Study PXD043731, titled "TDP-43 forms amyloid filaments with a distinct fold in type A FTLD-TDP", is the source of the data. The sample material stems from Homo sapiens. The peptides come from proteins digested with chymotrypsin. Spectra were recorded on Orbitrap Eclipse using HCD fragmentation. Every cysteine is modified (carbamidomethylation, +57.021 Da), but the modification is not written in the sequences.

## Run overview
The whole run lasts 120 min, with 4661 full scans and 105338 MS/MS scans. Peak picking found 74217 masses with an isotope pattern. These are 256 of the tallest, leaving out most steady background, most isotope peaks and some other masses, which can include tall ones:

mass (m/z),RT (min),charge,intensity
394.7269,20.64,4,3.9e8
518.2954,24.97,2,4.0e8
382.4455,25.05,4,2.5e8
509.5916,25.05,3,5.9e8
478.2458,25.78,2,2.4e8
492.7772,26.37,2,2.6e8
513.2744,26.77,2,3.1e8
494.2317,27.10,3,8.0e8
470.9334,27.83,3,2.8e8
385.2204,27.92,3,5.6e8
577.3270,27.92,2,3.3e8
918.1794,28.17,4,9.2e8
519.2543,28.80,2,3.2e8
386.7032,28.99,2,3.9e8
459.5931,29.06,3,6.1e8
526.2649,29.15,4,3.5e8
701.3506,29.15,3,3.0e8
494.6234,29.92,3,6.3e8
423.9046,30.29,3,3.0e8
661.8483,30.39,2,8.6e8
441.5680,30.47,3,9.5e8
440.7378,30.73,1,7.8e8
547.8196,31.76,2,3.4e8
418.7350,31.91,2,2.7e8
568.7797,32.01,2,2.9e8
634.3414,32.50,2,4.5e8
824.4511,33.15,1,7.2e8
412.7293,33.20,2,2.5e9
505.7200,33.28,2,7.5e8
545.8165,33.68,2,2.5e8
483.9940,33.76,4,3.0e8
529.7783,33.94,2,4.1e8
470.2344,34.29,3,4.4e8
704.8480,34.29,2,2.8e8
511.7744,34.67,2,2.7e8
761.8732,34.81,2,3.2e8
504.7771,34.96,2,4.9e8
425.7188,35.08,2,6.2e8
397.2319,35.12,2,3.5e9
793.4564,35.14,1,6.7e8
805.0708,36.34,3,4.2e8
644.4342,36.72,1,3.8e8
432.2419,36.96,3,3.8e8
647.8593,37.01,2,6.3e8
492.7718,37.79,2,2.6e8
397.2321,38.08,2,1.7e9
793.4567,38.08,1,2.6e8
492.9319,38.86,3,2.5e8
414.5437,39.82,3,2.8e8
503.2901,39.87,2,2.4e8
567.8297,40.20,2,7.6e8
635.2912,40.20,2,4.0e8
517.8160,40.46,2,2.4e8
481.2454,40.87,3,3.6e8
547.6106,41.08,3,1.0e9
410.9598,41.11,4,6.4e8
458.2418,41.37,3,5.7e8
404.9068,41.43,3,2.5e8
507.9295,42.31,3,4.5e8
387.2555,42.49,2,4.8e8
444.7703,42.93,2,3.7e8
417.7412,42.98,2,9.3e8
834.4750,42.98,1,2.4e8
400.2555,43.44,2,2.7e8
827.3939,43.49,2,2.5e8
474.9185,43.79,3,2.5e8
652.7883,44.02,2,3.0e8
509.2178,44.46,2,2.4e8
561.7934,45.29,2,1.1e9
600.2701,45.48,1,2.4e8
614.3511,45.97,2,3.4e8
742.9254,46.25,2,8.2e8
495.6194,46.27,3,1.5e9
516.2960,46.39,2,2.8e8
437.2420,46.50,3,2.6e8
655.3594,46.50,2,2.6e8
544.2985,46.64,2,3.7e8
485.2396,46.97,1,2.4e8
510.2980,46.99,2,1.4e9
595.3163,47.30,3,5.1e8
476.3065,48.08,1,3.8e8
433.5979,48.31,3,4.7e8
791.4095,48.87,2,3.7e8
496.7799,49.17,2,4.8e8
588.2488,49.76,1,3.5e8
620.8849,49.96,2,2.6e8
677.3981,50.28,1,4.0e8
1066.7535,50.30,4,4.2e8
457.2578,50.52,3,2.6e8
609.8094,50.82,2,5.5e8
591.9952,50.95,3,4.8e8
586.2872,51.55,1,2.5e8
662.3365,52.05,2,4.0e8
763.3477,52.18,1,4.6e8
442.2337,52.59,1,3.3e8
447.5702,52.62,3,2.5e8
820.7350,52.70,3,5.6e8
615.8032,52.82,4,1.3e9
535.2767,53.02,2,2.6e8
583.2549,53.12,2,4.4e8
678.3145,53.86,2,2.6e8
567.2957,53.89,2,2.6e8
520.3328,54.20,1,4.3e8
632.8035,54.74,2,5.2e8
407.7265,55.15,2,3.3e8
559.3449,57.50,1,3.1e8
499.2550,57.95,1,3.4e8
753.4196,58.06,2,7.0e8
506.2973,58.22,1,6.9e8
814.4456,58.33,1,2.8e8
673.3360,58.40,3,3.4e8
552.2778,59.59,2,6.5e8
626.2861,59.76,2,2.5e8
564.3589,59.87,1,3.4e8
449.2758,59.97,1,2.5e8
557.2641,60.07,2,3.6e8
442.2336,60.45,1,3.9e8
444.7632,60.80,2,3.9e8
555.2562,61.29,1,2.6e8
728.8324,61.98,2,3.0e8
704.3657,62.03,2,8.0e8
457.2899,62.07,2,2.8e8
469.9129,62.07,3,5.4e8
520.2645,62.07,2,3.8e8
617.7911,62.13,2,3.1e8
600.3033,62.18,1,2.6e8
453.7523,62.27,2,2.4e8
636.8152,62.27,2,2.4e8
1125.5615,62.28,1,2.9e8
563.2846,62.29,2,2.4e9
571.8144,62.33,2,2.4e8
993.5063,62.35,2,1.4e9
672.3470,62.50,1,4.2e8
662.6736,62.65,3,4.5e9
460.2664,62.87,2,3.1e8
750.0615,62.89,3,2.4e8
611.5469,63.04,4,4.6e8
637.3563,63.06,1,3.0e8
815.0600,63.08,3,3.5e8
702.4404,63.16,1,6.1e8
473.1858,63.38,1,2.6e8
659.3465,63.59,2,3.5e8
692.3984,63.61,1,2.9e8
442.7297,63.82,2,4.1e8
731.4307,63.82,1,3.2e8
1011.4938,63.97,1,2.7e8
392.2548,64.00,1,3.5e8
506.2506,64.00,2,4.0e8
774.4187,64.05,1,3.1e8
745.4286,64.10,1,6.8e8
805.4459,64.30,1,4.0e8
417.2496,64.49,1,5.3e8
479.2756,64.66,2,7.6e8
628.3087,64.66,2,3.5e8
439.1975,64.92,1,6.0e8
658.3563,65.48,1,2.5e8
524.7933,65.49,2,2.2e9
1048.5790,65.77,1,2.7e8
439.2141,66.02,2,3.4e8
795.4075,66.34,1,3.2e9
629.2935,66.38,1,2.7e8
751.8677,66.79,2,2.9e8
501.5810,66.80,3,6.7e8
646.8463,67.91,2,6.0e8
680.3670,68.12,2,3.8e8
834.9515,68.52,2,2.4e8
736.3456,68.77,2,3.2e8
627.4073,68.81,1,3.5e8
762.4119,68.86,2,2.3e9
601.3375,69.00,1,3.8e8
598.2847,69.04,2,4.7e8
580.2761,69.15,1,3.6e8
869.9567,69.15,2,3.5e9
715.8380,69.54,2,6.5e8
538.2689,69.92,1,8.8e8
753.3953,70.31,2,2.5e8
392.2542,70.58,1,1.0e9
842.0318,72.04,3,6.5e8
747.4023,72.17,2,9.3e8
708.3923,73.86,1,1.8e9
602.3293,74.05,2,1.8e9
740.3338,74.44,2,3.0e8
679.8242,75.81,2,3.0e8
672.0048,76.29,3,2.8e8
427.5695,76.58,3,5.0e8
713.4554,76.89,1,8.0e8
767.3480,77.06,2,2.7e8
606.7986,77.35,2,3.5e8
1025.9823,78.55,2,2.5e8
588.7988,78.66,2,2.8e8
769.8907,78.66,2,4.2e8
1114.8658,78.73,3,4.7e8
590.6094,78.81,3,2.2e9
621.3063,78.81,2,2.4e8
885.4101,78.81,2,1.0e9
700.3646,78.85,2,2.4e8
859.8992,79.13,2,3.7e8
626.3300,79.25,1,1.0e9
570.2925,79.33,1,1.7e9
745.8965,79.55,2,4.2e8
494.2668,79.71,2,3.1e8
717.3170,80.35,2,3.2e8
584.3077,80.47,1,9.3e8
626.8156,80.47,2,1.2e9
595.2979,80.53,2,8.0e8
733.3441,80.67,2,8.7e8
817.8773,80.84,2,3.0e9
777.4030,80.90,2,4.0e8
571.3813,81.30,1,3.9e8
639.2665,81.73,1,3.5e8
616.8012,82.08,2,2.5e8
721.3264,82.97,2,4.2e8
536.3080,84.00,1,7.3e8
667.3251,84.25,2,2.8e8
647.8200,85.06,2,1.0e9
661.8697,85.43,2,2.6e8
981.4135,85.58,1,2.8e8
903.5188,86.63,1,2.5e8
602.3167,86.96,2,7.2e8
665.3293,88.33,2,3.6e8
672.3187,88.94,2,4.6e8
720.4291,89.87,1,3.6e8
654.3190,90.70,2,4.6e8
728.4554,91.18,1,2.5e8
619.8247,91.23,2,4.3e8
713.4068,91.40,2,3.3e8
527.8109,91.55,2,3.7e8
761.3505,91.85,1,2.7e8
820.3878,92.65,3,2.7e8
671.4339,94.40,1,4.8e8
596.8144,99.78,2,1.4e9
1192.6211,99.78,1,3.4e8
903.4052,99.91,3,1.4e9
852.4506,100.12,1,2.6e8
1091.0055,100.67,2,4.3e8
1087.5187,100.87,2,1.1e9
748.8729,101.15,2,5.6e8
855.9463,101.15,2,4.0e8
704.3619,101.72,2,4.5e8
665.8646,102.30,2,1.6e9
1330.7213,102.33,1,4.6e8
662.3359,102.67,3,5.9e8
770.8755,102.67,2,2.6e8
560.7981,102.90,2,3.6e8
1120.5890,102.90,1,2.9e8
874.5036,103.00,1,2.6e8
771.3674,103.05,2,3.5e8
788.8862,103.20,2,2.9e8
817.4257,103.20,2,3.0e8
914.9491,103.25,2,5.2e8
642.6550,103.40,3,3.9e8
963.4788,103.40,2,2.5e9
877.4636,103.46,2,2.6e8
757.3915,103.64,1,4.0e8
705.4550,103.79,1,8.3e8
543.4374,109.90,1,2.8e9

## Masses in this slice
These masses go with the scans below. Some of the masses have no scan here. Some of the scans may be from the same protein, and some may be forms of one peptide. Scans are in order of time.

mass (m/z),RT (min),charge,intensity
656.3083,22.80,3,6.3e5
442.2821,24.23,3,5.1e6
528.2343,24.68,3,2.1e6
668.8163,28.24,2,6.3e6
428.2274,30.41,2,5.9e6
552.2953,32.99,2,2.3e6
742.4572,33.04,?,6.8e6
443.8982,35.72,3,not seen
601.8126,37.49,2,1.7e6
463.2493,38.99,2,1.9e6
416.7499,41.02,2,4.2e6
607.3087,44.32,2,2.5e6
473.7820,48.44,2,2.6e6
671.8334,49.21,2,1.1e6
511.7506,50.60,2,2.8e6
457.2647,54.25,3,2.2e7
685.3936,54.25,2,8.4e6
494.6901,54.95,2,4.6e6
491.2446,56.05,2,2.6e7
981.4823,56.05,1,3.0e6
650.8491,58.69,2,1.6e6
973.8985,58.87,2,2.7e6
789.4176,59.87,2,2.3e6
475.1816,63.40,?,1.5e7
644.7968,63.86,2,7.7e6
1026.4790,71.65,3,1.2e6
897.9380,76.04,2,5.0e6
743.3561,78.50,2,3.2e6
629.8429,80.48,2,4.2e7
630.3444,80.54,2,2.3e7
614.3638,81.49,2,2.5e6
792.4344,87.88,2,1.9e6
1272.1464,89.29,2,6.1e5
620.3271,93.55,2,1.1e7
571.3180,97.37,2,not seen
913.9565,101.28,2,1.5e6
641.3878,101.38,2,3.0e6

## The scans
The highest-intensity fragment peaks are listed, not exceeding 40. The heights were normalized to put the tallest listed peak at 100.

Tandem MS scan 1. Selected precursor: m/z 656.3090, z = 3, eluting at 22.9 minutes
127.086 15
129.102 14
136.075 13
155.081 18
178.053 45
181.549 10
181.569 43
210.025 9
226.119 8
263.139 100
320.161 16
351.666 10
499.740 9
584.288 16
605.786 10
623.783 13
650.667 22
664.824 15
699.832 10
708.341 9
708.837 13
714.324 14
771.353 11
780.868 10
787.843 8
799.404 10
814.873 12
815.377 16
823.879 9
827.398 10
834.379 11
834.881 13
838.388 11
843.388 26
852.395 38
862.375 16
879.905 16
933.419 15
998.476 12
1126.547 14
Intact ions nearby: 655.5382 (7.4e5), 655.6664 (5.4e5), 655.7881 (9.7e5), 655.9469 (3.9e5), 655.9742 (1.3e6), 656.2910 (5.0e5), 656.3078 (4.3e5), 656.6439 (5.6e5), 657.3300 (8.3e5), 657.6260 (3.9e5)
Best candidate: KCERHTSVQTTSSGSGPF selected as M+1 (90%)
Ions assigned: 127.086 is internal GP-CO, 155.081 is internal GP, 263.139 is y2, 320.161 is y3, 499.740 is b8(2+), 605.786 is b10-NH3(2+), 664.824 is b11(2+), 699.832 is b12-NH3(2+), 708.341 is b12(2+), 708.837 is b12(2+) 13C, 771.353 is b14-H2O(2+), 814.873 is b15-H2O(2+), 815.377 is b15-NH3(2+), 823.879 is b15(2+), 843.388 is b16-H2O(2+), 852.395 is b16(2+), 998.476 is b8, 1126.547 is b9

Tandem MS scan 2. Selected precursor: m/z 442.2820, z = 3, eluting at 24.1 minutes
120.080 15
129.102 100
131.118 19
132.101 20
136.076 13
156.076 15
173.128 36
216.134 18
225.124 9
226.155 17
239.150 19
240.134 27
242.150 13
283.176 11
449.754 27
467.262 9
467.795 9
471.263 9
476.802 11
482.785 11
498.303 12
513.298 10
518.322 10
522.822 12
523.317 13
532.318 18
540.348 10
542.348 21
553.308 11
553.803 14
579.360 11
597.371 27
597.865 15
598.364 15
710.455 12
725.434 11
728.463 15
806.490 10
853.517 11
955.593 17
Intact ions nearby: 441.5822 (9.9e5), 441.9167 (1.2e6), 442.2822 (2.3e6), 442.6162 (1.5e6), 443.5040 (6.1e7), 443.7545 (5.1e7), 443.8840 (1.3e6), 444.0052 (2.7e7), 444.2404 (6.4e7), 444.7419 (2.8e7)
Best candidate: IQKNLGPKSKVL (90%)
Ions assigned: 132.101 is y1, 225.124 is b2-NH3, 242.150 is b2, 283.176 is internal GPK, 467.262 is b4-NH3, 540.348 is internal PKSKV, 542.348 is y10(2+), 579.360 is b5-H2O, 597.371 is b5, 597.865 is y11-NH3(2+), 598.364 is y11-NH3(2+) 13C, 710.455 is y7-H2O, 728.463 is y7, 955.593 is y9

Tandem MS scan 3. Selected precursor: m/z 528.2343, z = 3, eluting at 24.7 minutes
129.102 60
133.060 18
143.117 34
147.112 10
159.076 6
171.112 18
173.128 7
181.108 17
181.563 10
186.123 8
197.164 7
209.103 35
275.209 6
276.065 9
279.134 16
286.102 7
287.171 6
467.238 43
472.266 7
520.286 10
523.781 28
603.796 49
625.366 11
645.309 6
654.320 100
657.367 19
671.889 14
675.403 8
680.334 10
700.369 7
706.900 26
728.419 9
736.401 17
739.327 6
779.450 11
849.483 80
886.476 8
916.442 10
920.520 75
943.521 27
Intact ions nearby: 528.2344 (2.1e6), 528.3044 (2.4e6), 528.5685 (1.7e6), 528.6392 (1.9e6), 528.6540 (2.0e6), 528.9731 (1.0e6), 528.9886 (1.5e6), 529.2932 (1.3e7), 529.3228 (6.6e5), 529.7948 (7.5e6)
Best candidate: DCTCIGAGRGRISC (90%)
Ions assigned: 276.065 is b2, 467.238 is y9(2+), 523.781 is y10(2+), 603.796 is y11(2+), 645.309 is y12-H2O(2+), 654.320 is y12(2+), 916.442 is y9-NH3

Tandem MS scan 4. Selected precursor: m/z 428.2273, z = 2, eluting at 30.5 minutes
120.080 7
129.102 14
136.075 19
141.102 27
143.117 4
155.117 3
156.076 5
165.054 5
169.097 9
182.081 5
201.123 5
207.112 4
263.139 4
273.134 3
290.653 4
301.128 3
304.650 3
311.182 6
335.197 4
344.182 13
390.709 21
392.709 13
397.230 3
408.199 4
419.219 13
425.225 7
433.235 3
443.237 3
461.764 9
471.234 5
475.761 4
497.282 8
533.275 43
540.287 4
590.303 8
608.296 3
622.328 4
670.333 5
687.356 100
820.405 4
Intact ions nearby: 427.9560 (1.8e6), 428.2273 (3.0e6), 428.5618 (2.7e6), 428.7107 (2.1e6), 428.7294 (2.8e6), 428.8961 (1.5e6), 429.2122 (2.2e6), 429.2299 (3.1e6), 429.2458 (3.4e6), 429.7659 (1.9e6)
Best candidate: APPGRNPF (99%)
Ions assigned: 120.080 is Imm-F, 141.102 is a2, 169.097 is b2, 263.139 is y2, 311.182 is internal PGR, 344.182 is y6(2+), 392.709 is y7(2+), 419.219 is precursor-H2O(2+), 425.225 is internal PGRN, 590.303 is y5, 670.333 is y6-NH3, 687.356 is y6

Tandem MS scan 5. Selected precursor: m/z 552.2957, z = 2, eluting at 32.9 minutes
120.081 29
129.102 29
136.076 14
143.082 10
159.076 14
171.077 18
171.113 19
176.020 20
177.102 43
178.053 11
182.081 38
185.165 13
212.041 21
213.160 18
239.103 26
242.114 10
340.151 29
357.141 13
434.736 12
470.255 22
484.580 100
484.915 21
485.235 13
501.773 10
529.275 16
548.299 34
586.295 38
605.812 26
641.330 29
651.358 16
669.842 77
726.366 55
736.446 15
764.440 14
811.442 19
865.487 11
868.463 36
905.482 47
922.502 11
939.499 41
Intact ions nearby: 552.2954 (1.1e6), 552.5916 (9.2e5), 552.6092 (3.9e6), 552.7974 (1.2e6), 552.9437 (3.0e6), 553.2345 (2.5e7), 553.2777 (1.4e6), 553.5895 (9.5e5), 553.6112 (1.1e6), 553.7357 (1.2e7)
Best candidate: TPPRAQITGY (99%)
Ions assigned: 136.076 is Imm-Y, 171.113 is a2, 182.081 is y1, 239.103 is y2, 340.151 is y3, 501.773 is y9(2+), 651.358 is b6, 736.446 is a7, 764.440 is b7, 865.487 is b8, 905.482 is y8, 922.502 is b9

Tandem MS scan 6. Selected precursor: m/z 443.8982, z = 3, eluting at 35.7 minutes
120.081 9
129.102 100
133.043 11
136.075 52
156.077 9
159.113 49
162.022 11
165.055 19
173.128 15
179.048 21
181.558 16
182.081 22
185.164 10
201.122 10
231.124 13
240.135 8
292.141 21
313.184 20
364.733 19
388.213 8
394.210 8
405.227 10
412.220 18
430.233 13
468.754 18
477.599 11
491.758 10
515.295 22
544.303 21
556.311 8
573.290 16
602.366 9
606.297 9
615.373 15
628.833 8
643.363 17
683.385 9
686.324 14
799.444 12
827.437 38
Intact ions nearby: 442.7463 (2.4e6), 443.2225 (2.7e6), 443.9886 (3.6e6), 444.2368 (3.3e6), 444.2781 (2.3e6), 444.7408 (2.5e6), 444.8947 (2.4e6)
Best candidate: KEATIPGHLNSY (60%)
Ions assigned: 136.075 is Imm-Y, 182.081 is y1, 240.135 is b2-H2O, 412.220 is b4-H2O, 430.233 is b4

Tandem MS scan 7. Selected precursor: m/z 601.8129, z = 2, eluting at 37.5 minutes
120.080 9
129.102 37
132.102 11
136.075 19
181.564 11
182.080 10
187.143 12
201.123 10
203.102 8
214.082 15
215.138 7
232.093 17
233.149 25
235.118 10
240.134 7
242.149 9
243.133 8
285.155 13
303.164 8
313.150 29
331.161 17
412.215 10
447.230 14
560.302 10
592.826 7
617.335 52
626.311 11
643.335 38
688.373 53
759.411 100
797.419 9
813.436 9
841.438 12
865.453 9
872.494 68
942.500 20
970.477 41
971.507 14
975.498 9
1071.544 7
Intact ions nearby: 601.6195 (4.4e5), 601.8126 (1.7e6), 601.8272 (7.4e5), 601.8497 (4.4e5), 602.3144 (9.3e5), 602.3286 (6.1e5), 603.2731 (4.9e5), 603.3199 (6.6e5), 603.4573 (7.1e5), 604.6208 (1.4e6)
Best candidate: LMRQNPTETL (90%)
Ions assigned: 132.102 is y1, 215.138 is y2-H2O, 233.149 is y2, 313.150 is internal NPT, 412.215 is b7-H2O(2+), 560.302 is y5, 626.311 is b5-NH3, 643.335 is b5, 813.436 is a7, 841.438 is b7, 970.477 is b8, 1071.544 is b9

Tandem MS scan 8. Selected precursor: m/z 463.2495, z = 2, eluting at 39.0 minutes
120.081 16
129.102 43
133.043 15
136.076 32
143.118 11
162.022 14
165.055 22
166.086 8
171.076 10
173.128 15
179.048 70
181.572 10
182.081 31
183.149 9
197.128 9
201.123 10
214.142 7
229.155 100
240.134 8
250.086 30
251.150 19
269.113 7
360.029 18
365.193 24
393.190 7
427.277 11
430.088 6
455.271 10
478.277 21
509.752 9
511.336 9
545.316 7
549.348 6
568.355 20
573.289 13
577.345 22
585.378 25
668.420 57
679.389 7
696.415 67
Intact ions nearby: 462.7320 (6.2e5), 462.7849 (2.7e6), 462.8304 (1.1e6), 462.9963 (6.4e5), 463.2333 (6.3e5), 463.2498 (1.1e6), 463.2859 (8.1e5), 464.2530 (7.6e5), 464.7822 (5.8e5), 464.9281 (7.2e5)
Best candidate: IHNLVVAC (99%)
Ions assigned: 133.043 is Imm-C(cam), 179.048 is y1, 250.086 is y2, 251.150 is b2, 365.193 is b3, 478.277 is b4, 549.348 is a5, 577.345 is b5

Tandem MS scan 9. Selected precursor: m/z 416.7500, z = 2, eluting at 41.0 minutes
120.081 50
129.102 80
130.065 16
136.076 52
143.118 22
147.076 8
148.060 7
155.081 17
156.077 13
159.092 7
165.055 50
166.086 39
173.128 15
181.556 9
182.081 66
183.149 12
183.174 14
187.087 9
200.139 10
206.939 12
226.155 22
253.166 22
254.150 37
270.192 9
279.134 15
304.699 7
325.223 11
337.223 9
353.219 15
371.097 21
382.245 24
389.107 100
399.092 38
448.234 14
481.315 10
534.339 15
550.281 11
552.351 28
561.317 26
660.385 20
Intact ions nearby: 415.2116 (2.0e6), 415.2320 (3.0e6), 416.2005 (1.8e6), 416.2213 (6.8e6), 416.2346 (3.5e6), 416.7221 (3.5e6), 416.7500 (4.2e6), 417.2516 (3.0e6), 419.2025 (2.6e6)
Best candidate: GLKPGVVY (50%); or KVLGPGVY (5%)
Ions assigned (first sequence): 136.076 is Imm-Y, 143.118 is a2, 182.081 is y1, 534.339 is b6-H2O, 552.351 is b6

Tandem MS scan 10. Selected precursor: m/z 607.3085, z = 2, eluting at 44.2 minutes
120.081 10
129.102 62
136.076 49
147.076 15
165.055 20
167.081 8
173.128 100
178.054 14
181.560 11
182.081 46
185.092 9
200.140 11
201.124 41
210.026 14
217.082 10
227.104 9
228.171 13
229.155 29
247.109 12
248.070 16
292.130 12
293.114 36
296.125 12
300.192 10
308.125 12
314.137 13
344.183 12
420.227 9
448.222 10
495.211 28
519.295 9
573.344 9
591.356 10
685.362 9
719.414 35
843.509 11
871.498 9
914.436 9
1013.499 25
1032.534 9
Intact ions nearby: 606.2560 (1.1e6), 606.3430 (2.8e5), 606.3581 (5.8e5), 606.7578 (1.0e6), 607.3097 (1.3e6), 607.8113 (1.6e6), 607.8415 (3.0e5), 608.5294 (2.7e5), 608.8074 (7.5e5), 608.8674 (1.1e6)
Best candidate: SIVKYQPSEY (99%)
Ions assigned: 136.076 is Imm-Y, 167.081 is internal PS-H2O, 173.128 is a2, 182.081 is y1, 185.092 is internal PS, 201.124 is b2, 217.082 is internal SE, 228.171 is internal VK, 292.130 is internal YQ, 293.114 is y2-H2O, 296.125 is internal PSE-H2O, 300.192 is b3, 314.137 is internal PSE, 420.227 is internal KYQ, 495.211 is y4, 519.295 is internal VKYQ, 573.344 is b5-H2O, 591.356 is b5, 719.414 is b6, 914.436 is y7, 1013.499 is y8, 1032.534 is b9

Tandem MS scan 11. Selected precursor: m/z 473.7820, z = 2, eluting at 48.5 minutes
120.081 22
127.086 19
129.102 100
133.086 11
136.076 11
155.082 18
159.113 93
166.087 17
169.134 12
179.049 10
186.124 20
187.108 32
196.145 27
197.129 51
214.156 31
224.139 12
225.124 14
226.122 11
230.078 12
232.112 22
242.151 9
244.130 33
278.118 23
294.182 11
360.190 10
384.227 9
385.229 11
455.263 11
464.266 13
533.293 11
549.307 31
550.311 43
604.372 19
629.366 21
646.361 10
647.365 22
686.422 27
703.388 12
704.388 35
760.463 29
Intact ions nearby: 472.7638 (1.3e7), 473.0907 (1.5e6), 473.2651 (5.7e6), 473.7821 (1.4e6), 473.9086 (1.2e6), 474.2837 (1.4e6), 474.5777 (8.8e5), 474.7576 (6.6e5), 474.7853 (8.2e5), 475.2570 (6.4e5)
Best candidate: SVGVSSGKLL (40%)
Ions assigned: 159.113 is a2, 187.108 is b2, 226.122 is b3-H2O, 244.130 is b3, 360.190 is internal SSGK, 604.372 is y6, 686.422 is y7-NH3, 760.463 is y8

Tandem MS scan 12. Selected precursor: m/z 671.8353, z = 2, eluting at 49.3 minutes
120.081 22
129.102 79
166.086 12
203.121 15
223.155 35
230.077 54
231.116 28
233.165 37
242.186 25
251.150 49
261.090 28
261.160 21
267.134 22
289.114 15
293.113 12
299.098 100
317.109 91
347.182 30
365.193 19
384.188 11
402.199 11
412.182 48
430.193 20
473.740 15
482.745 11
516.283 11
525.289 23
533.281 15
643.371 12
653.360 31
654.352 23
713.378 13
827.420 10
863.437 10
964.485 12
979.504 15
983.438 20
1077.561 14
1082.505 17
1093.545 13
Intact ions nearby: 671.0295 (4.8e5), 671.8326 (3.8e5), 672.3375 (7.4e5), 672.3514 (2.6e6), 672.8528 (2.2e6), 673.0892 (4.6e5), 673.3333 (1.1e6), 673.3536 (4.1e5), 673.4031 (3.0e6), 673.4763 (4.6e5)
Best candidate: FLVGSNNAETKY (60%)
Ions assigned: 120.081 is Imm-F, 233.165 is a2, 261.160 is b2, 983.438 is y9, 1082.505 is y10

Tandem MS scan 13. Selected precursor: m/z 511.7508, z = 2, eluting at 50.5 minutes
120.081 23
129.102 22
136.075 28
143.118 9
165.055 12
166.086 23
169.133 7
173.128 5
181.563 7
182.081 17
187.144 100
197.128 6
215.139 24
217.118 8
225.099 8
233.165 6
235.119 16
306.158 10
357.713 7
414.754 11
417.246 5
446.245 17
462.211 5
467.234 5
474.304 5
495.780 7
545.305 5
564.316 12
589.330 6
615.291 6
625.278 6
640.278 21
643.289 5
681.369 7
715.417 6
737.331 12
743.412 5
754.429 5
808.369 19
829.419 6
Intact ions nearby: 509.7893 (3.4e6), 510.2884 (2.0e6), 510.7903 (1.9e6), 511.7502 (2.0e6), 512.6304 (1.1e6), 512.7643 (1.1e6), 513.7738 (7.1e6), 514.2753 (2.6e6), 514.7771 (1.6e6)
Best candidate: TLAPHSSYF (90%)
Ions assigned: 120.081 is Imm-F, 136.075 is Imm-Y, 166.086 is y1, 187.144 is a2, 197.128 is b2-H2O, 215.139 is b2, 225.099 is internal HS, 235.119 is internal PH, 306.158 is internal APH, 640.278 is y5, 737.331 is y6, 808.369 is y7

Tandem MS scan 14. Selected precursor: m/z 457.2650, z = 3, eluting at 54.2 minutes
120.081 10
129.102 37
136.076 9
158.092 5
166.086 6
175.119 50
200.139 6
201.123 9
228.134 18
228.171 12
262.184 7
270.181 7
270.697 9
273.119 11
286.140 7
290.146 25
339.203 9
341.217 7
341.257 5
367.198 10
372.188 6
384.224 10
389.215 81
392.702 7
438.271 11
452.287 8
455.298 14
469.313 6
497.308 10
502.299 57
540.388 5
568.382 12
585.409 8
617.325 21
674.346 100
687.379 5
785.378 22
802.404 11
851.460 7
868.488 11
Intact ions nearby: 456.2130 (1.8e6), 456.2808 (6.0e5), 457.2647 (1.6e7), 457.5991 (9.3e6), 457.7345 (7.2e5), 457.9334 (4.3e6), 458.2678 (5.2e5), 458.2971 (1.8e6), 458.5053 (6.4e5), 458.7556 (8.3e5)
Best candidate: VKINLQGDIVDR (95%)
Ions assigned: 158.092 is y1-NH3, 175.119 is y1, 200.139 is internal IN-CO, 228.134 is internal IN, 228.171 is b2, 273.119 is y2-NH3, 286.140 is internal GDI, 290.146 is y2, 341.217 is internal INL, 341.257 is b3, 372.188 is y3-NH3, 389.215 is y3, 392.702 is y7-H2O(2+), 438.271 is b4-NH3, 455.298 is b4, 469.313 is internal KINL, 502.299 is y4, 540.388 is a5, 568.382 is b5, 617.325 is y5, 674.346 is y6, 785.378 is y7-NH3, 802.404 is y7, 851.460 is b8-NH3, 868.488 is b8

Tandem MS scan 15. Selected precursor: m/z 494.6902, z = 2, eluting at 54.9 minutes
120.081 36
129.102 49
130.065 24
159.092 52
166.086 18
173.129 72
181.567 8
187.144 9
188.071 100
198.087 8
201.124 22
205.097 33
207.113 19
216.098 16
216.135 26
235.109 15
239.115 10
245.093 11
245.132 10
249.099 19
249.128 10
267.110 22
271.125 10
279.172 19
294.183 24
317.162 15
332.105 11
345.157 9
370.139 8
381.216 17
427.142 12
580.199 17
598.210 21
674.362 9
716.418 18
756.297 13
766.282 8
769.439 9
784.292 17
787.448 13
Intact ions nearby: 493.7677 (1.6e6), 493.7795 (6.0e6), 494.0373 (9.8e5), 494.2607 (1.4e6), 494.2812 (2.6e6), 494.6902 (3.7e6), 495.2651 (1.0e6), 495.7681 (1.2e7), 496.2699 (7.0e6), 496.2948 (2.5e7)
Best candidate: EHCGNWW (70%)
Ions assigned: 159.092 is Imm-W, 205.097 is y1, 239.115 is a2, 249.099 is b2-H2O, 267.110 is b2, 332.105 is internal CGN, 427.142 is b3, 580.199 is b5-H2O, 598.210 is b5, 756.297 is a6, 766.282 is b6-H2O, 784.292 is b6

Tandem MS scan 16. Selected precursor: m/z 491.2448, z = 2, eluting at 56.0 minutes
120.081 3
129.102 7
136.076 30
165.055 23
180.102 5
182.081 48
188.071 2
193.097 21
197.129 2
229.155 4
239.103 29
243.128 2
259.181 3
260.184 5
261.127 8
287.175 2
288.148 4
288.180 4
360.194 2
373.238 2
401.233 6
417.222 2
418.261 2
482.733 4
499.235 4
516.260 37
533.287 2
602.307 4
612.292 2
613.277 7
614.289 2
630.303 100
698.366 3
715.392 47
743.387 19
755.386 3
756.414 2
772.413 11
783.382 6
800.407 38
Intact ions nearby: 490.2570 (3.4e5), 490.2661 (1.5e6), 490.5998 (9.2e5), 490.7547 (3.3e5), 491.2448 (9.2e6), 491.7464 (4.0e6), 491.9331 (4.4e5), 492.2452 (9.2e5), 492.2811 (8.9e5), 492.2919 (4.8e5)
Best candidate: RMLDNLGY (99%)
Ions assigned: 136.076 is Imm-Y, 182.081 is y1, 239.103 is y2, 288.148 is b2, 373.238 is a3, 401.233 is b3, 482.733 is precursor-NH3(2+), 499.235 is b4-NH3, 516.260 is b4, 602.307 is a5, 612.292 is b5-H2O, 613.277 is b5-NH3, 630.303 is b5, 715.392 is a6, 743.387 is b6, 772.413 is a7, 783.382 is b7-NH3, 800.407 is b7

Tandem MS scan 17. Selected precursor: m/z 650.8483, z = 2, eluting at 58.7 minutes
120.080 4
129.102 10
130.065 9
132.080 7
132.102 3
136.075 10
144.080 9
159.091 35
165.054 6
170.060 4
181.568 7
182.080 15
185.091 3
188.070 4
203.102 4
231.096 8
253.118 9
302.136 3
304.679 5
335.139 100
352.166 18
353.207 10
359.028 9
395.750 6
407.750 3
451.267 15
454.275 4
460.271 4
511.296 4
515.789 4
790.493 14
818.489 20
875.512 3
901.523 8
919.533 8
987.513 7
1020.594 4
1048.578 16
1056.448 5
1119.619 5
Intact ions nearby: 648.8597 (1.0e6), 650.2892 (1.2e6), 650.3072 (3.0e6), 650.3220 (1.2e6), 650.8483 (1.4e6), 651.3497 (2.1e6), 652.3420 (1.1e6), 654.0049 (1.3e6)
Best candidate: SPIRGPPITEAY (99%)
Ions assigned: 136.075 is Imm-Y, 182.080 is y1, 185.091 is b2, 253.118 is y2, 302.136 is internal TEA, 304.679 is b6(2+), 353.207 is b7(2+), 451.267 is b9-H2O(2+), 454.275 is b4, 460.271 is b9(2+), 511.296 is b5, 515.789 is b10-H2O(2+), 790.493 is a8, 818.489 is b8, 901.523 is b9-H2O, 919.533 is b9, 1048.578 is b10, 1119.619 is b11

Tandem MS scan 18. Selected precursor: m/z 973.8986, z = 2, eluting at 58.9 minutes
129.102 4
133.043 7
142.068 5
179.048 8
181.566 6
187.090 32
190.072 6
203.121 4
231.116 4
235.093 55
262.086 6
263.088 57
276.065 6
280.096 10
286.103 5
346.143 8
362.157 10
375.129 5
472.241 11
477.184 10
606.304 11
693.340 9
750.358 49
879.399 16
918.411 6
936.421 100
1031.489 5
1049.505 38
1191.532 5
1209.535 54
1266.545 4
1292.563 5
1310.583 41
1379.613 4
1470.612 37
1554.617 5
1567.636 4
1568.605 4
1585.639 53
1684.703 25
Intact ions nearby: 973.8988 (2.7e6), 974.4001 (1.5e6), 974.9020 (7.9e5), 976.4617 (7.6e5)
Best candidate: MMVDCTCLGEGSGRITC (99%)
Ions assigned: 133.043 is Imm-C(cam), 179.048 is y1, 203.121 is internal MV-CO, 231.116 is internal MV, 235.093 is a2, 262.086 is y2-H2O, 263.088 is b2, 276.065 is internal DC, 280.096 is y2, 346.143 is internal MVD, 362.157 is b3, 477.184 is b4, 606.304 is y5, 693.340 is y6, 750.358 is y7, 879.399 is y8, 918.411 is y9-H2O, 936.421 is y9, 1031.489 is y10-H2O, 1049.505 is y10, 1191.532 is y11-H2O, 1209.535 is y11, 1292.563 is y12-H2O, 1310.583 is y12, 1470.612 is y13, 1554.617 is b14, 1567.636 is y14-H2O, 1568.605 is y14-NH3, 1585.639 is y14, 1684.703 is y15

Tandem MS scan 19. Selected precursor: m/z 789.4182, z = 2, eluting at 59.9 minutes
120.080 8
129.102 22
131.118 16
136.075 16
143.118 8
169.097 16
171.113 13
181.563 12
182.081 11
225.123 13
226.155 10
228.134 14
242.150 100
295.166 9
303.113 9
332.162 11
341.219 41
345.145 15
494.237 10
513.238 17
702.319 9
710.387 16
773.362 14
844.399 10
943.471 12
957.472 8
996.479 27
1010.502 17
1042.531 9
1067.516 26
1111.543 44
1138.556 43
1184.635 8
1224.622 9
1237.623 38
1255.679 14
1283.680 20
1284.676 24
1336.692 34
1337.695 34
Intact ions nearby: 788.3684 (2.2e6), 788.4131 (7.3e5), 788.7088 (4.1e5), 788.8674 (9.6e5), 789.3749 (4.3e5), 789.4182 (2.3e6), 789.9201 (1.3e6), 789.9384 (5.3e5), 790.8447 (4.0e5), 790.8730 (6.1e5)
Best candidate: LQVVAAGSRDSGAALY (90%)
Ions assigned: 136.075 is Imm-Y, 143.118 is internal VA-CO, 171.113 is internal VA, 182.081 is y1, 225.123 is b2-NH3, 228.134 is internal QV, 242.150 is b2, 295.166 is y2, 341.219 is b3, 996.479 is y10, 1067.516 is y11, 1138.556 is y12, 1237.623 is y13, 1255.679 is a14, 1283.680 is b14, 1284.676 is b14 13C, 1336.692 is y14, 1337.695 is y14 13C

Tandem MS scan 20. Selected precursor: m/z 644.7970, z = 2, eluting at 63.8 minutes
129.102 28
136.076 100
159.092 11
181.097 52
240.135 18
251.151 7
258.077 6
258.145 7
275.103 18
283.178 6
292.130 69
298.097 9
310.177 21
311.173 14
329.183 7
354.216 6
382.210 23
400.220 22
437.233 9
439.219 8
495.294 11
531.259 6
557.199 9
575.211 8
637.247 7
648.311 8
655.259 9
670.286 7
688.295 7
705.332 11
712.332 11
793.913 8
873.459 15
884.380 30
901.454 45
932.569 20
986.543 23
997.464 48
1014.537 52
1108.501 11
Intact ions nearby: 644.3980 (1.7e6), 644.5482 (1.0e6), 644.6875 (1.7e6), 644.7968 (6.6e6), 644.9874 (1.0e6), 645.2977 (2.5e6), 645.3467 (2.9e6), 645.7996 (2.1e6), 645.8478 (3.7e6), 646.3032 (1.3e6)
Best candidate: YQIGDSWEKY (99%)
Ions assigned: 136.076 is Imm-Y, 159.092 is Imm-W, 240.135 is internal EK-H2O, 258.145 is internal EK, 275.103 is b2-NH3, 292.130 is b2, 310.177 is y2, 439.219 is y3, 531.259 is internal SWEK, 712.332 is y5, 884.380 is y7, 997.464 is y8, 1108.501 is y9-NH3

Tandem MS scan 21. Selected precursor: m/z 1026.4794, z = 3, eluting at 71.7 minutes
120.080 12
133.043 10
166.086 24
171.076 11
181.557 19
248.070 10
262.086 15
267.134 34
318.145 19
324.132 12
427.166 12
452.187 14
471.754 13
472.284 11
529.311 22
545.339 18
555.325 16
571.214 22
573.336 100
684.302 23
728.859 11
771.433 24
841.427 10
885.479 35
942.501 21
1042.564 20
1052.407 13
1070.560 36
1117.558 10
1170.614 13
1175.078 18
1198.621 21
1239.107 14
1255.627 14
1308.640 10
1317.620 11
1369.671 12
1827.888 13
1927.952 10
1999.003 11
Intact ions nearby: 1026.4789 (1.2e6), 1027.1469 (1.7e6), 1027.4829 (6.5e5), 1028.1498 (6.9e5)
Best candidate: RITTTPTNGQQGNSLEEVVHADQSSCTF (99%)
Ions assigned: 120.080 is Imm-F, 133.043 is Imm-C(cam), 166.086 is y1, 248.070 is internal SC, 262.086 is internal CT, 267.134 is y2, 324.132 is internal HAD, 427.166 is y3, 452.187 is internal HADQ, 471.754 is b9(2+), 472.284 is b4, 545.339 is a5, 555.325 is b5-H2O, 573.336 is b5, 728.859 is b14(2+), 771.433 is b7, 885.479 is b8, 942.501 is b9, 1042.564 is a10, 1052.407 is y9, 1070.560 is b10, 1117.558 is b21(2+), 1175.078 is b22(2+), 1198.621 is b11, 1239.107 is b23(2+), 1255.627 is b12, 1317.620 is b25-NH3(2+), 1369.671 is b13, 1827.888 is b17

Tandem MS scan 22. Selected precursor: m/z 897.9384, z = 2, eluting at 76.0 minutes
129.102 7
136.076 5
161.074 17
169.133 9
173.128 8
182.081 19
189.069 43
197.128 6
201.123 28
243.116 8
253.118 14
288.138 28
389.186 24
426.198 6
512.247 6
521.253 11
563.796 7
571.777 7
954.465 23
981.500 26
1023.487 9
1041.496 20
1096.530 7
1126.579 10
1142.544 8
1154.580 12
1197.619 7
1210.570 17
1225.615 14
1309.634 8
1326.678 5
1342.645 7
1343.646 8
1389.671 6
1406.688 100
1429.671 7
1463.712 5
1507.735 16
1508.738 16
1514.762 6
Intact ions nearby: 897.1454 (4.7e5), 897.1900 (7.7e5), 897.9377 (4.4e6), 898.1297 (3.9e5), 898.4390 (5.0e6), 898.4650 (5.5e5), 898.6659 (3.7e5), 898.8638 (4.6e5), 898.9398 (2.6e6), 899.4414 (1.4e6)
Best candidate: GMVTPVNDLRGSDSIAY (99%)
Ions assigned: 136.076 is Imm-Y, 161.074 is a2, 169.133 is internal PV-CO, 173.128 is internal VT-CO, 182.081 is y1, 189.069 is b2, 197.128 is internal PV, 201.123 is internal VT, 253.118 is y2, 288.138 is b3, 389.186 is b4, 426.198 is y8-NH3(2+), 981.500 is y9, 1096.530 is y10, 1210.570 is y11, 1309.634 is y12, 1342.645 is b13, 1343.646 is b13 13C, 1389.671 is y13-NH3, 1406.688 is y13, 1429.671 is b14, 1507.735 is y14, 1508.738 is y14 13C

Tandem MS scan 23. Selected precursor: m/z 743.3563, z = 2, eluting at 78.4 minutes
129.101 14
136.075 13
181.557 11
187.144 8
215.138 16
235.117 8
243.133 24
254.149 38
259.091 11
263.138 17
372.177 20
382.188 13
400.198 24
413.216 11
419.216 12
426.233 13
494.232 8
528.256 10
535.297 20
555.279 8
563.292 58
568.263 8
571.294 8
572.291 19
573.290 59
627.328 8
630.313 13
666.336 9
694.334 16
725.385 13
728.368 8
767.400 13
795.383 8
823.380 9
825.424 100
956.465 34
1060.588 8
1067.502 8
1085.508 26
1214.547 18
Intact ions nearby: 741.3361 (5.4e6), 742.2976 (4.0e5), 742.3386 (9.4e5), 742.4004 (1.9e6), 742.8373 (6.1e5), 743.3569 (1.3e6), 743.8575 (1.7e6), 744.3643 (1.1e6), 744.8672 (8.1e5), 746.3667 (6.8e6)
Best candidate: GTLEEMPTVQHPF (99%)
Ions assigned: 187.144 is internal TL-CO, 215.138 is internal TL, 235.117 is internal HP, 243.133 is internal LE, 254.149 is b3-H2O, 259.091 is internal EE, 263.138 is y2, 372.177 is internal LEE, 382.188 is y3-H2O, 400.198 is y3, 413.216 is y7(2+), 426.233 is internal PTVQ, 528.256 is y4, 563.292 is internal PTVQH, 627.328 is y5, 728.368 is y6, 825.424 is y7, 956.465 is y8, 1067.502 is y9-H2O, 1085.508 is y9, 1214.547 is y10

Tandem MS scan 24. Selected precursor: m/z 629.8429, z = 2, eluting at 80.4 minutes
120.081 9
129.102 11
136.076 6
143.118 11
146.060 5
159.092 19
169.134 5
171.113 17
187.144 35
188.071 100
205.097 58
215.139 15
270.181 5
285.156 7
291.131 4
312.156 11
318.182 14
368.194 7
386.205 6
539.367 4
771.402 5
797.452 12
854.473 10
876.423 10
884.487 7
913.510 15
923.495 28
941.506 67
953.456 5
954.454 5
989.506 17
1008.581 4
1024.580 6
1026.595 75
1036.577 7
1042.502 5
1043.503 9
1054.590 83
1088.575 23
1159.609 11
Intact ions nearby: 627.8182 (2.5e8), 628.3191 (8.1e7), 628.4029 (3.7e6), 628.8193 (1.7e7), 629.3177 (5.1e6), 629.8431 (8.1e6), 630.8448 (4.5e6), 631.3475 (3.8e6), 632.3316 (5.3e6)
Best candidate: VAVLREEGSLW (99%)
Ions assigned: 143.118 is a2, 159.092 is Imm-W, 171.113 is b2, 205.097 is y1, 270.181 is b3, 318.182 is y2, 539.367 is b5, 797.452 is b7, 854.473 is b8, 876.423 is y7, 913.510 is a9, 923.495 is b9-H2O, 941.506 is b9, 989.506 is y8, 1026.595 is a10, 1036.577 is b10-H2O, 1054.590 is b10, 1088.575 is y9, 1159.609 is y10

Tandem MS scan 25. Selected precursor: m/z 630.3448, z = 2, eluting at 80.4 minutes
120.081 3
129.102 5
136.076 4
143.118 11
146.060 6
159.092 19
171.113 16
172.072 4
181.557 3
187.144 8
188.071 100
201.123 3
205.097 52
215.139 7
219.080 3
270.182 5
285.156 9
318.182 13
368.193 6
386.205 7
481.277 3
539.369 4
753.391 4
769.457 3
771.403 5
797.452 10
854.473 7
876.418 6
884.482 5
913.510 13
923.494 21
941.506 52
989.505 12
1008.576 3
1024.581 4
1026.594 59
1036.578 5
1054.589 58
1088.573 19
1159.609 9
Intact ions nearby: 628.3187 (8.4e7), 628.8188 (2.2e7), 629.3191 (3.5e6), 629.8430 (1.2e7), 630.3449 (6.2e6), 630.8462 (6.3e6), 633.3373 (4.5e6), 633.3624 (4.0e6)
Best candidate: VAVLREEGSLW selected as M+1 (99%)
Ions assigned: 143.118 is a2, 159.092 is Imm-W, 171.113 is b2, 201.123 is internal SL, 205.097 is y1, 270.182 is b3, 318.182 is y2, 539.369 is b5, 769.457 is a7, 797.452 is b7, 854.473 is b8, 876.418 is y7, 913.510 is a9, 923.494 is b9-H2O, 941.506 is b9, 989.505 is y8, 1026.594 is a10, 1036.578 is b10-H2O, 1054.589 is b10, 1088.573 is y9, 1159.609 is y10

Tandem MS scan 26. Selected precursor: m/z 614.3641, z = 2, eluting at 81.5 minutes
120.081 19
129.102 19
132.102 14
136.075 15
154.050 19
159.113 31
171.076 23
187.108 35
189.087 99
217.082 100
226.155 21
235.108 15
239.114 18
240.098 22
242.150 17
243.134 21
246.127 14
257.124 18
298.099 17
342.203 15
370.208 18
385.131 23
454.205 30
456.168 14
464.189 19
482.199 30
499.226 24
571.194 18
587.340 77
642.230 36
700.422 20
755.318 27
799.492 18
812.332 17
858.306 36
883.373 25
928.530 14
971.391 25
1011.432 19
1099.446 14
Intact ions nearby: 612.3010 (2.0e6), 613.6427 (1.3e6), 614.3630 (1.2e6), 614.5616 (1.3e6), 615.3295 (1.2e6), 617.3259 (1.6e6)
Best candidate: SVIEVLPKETL (99%)
Ions assigned: 132.102 is y1, 159.113 is a2, 187.108 is b2, 342.203 is y6-NH3(2+), 587.340 is y5, 700.422 is y6, 799.492 is y7, 928.530 is y8

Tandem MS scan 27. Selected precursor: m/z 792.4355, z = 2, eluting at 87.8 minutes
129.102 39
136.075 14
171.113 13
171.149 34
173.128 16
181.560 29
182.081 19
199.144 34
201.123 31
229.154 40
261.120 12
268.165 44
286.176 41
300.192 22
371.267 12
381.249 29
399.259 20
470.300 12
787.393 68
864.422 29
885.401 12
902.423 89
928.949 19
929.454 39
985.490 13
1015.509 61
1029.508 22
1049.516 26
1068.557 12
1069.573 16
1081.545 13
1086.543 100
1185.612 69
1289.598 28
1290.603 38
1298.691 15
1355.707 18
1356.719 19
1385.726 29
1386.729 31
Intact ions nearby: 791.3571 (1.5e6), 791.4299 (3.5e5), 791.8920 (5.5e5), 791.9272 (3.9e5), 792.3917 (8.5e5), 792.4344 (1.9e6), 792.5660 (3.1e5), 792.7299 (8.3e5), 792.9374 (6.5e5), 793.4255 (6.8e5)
Best candidate: VVSIVALN[Deamidated]GREESPL (99%)
Ions assigned: 171.113 is internal VA, 171.149 is a2, 173.128 is internal SI-CO, 199.144 is b2, 201.123 is internal SI, 229.154 is y2, 268.165 is b3-H2O, 286.176 is b3, 300.192 is internal VSI, 371.267 is a4, 381.249 is b4-H2O, 399.259 is b4, 787.393 is y7, 885.401 is y8-NH3, 902.423 is y8, 1015.509 is y9, 1086.543 is y10, 1185.612 is y11, 1298.691 is y12, 1355.707 is b13, 1356.719 is b13 13C, 1385.726 is y13, 1386.729 is y13 13C

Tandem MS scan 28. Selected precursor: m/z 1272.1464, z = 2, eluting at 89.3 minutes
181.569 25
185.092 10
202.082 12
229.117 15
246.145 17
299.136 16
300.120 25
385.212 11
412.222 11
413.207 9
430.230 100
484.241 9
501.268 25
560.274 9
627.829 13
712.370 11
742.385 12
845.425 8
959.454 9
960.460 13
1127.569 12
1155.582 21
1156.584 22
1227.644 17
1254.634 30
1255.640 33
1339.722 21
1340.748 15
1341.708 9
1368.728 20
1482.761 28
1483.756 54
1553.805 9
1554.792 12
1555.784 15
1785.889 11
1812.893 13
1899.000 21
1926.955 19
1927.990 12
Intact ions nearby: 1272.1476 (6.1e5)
Best candidate: TLNDNARSSPVVIDASTAIDAPSNL selected as M+2 (90%)
Ions assigned: 185.092 is internal SP, 202.082 is internal SN, 229.117 is y2-NH3, 246.145 is y2, 299.136 is internal PSN, 412.222 is y4-H2O, 413.207 is y4-NH3, 430.230 is y4, 484.241 is y5-NH3, 501.268 is y5, 627.829 is b12(2+), 959.454 is b9, 960.460 is b9 13C, 1155.582 is b11, 1156.584 is b11 13C, 1254.634 is b12, 1255.640 is b12 13C, 1368.728 is y14-H2O, 1482.761 is b14, 1483.756 is b14 13C, 1553.805 is b15, 1812.893 is b18

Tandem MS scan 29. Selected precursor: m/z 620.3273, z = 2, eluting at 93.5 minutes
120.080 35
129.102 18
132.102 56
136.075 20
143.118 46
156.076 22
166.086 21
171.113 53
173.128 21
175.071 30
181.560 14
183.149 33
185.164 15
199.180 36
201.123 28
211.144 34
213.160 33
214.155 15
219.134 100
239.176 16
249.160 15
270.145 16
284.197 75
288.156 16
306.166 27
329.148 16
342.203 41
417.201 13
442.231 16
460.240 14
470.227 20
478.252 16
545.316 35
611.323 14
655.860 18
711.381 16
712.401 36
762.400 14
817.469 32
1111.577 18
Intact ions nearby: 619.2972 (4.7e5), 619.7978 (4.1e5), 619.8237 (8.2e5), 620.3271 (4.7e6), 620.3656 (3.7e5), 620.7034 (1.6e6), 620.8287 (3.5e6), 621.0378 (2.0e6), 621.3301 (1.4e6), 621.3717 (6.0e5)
Best candidate: GLLYSEVTASSL (99%)
Ions assigned: 132.102 is y1, 136.075 is Imm-Y, 143.118 is a2, 171.113 is b2, 175.071 is internal SS, 201.123 is y2-H2O, 219.134 is y2, 284.197 is b3, 288.156 is y3-H2O, 306.166 is y3, 417.201 is internal SEVT, 460.240 is y5-H2O, 478.252 is y5, 611.323 is precursor-H2O(2+), 762.400 is b7

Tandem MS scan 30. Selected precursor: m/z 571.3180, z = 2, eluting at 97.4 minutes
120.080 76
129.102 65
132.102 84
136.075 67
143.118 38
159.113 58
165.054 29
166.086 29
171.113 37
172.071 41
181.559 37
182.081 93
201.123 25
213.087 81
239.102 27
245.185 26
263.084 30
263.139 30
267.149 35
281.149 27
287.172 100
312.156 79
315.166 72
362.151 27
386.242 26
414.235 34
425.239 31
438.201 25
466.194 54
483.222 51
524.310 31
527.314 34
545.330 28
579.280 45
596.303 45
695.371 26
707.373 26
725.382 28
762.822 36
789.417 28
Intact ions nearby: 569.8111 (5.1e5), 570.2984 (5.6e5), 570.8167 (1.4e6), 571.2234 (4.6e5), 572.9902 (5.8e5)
Best candidate: GNPDVLVGSGIL selected as M+1 (99%)
Ions assigned: 132.102 is y1, 172.071 is b2, 245.185 is y2, 312.156 is internal PDV, 315.166 is internal GSGI, 425.239 is internal PDVL, 466.194 is b5-NH3, 483.222 is b5, 524.310 is internal PDVLV, 527.314 is y6-H2O, 545.330 is y6, 579.280 is b6-NH3, 596.303 is b6, 695.371 is b7

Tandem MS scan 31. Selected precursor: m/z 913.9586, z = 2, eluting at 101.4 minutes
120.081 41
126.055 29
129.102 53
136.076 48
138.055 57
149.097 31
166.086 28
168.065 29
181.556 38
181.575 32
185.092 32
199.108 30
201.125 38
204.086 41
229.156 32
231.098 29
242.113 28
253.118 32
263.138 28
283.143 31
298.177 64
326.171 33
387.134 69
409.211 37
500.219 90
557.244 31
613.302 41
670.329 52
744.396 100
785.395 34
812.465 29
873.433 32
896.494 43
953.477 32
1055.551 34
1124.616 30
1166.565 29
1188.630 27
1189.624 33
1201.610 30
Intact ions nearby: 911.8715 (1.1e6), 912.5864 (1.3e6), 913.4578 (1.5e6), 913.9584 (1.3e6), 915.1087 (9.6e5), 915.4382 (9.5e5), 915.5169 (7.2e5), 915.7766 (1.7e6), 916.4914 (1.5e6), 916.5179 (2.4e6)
Best candidate: SPLVATSESVTEITASSF selected as M+1 (90%)
Ions assigned: 120.081 is Imm-F, 166.086 is y1, 185.092 is b2, 253.118 is y2, 298.177 is b3, 785.395 is b8, 953.477 is b10-H2O, 1201.610 is b12

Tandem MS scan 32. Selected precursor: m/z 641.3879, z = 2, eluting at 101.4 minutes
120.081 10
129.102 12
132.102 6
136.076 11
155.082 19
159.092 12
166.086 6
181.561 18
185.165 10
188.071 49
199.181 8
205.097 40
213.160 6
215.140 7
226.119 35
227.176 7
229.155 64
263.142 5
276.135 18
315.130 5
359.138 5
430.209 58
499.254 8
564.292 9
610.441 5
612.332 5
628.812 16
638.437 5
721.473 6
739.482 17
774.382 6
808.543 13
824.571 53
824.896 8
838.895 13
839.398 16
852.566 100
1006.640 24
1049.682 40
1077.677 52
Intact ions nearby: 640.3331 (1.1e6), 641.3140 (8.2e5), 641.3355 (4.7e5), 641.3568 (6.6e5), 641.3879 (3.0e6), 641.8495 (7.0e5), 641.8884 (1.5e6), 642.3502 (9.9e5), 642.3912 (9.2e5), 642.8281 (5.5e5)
Best candidate: LLVRGVTLPGAW (99%)
Ions assigned: 155.082 is internal PG, 159.092 is Imm-W, 185.165 is internal LV-CO, 199.181 is a2, 205.097 is y1, 213.160 is internal LV, 215.140 is internal TL, 226.119 is internal PGA, 227.176 is b2, 276.135 is y2, 430.209 is y4, 610.441 is a6, 638.437 is b6, 721.473 is b7-H2O, 739.482 is b7, 824.571 is a8, 852.566 is b8, 1006.640 is b10, 1049.682 is a11, 1077.677 is b11

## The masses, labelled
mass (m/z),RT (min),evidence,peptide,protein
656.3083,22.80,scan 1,KCERHTSVQTTSSGSGPF selected as M+1,FN1
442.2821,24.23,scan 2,IQKNLGPKSKVL,ADD1
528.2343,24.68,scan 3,DCTCIGAGRGRISC,FN1
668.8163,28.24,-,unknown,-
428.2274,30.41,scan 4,APPGRNPF,LPCAT1
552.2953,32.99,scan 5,TPPRAQITGY,FN1
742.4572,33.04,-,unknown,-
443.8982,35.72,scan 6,KEATIPGHLNSY (uncertain),"FN1, if the peptide is right"
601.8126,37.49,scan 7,LMRQNPTETL,PPP4R4
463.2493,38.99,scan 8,IHNLVVAC,ADD1
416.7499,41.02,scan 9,GLKPGVVY (only a guess),"FN1, if the peptide is right"
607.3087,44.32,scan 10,SIVKYQPSEY,SLC6A7
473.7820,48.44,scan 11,SVGVSSGKLL (only a guess),"AIFM1, if the peptide is right"
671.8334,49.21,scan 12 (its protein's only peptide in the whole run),FLVGSNNAETKY (uncertain),"FIG4, if the peptide is right (rests on one peptide)"
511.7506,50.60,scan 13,TLAPHSSYF,LPCAT1
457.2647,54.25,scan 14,VKINLQGDIVDR,ADD1
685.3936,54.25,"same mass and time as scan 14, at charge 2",VKINLQGDIVDR,ADD1
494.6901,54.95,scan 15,EHCGNWW (uncertain),"SLC6A7, if the peptide is right"
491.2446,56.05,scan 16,RMLDNLGY,ADD1 (or a close relative)
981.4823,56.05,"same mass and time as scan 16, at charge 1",RMLDNLGY,ADD1 (or a close relative)
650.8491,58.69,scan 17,SPIRGPPITEAY,SMG1
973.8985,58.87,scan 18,MMVDCTCLGEGSGRITC,FN1
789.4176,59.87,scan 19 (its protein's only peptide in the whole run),LQVVAAGSRDSGAALY,ELAC2 (rests on one peptide)
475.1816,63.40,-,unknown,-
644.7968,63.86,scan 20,YQIGDSWEKY,FN1
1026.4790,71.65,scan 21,RITTTPTNGQQGNSLEEVVHADQSSCTF,FN1
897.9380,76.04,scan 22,GMVTPVNDLRGSDSIAY,ADD1
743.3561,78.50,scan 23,GTLEEMPTVQHPF,DUSP26
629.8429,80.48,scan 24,VAVLREEGSLW,SLC6A7
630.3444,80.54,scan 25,VAVLREEGSLW selected as M+1,SLC6A7
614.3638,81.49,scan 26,SVIEVLPKETL,PPP4R4
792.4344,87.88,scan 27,VVSIVALN[Deamidated]GREESPL,FN1
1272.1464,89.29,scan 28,TLNDNARSSPVVIDASTAIDAPSNL selected as M+2,FN1
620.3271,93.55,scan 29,GLLYSEVTASSL,ADD1
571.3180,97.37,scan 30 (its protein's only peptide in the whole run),GNPDVLVGSGIL selected as M+1,TOMM40 (rests on one peptide)
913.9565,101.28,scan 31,SPLVATSESVTEITASSF selected as M+1,FN1
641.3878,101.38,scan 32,LLVRGVTLPGAW,SLC6A7

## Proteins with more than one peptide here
- Scans 1, 3, 5, 18, 20, 21, 27, 28 and 31: 9 peptides of Fibronectin (FN1, P02751). These scans cover residues 122-135, 209-225, 269-286, 570-579, 719-736, 1018-1027, 1207-1234, 1516-1530 and 1976-2000 of its 2477 residues. Scans 6 and 9 may belong here too.
- Scans 2, 8, 14, 16, 22 and 29: 6 peptides of Alpha-adducin (ADD1, P35611). These scans cover residues 122-138, 186-209, 286-297, 318-325 and 382-389 of its 737 residues. 1 of the peptides could also come from a close relative.
- Scans 4 and 13: 2 peptides of Lysophosphatidylcholine acyltransferase 1 (LPCAT1, Q8NF37). These scans cover residues 25-32 and 131-139 of its 534 residues.
- Scans 7 and 26: 2 peptides of Serine/threonine-protein phosphatase 4 regulatory subunit 4 (PPP4R4, Q6NUP7). These scans cover residues 81-90 and 159-169 of its 873 residues.
- Scans 10, 24, 25 and 32: 3 peptides of Sodium-dependent proline transporter (SLC6A7, Q99884). These scans cover residues 257-268, 517-526 and 556-566 of its 636 residues. Scan 15 may belong here too.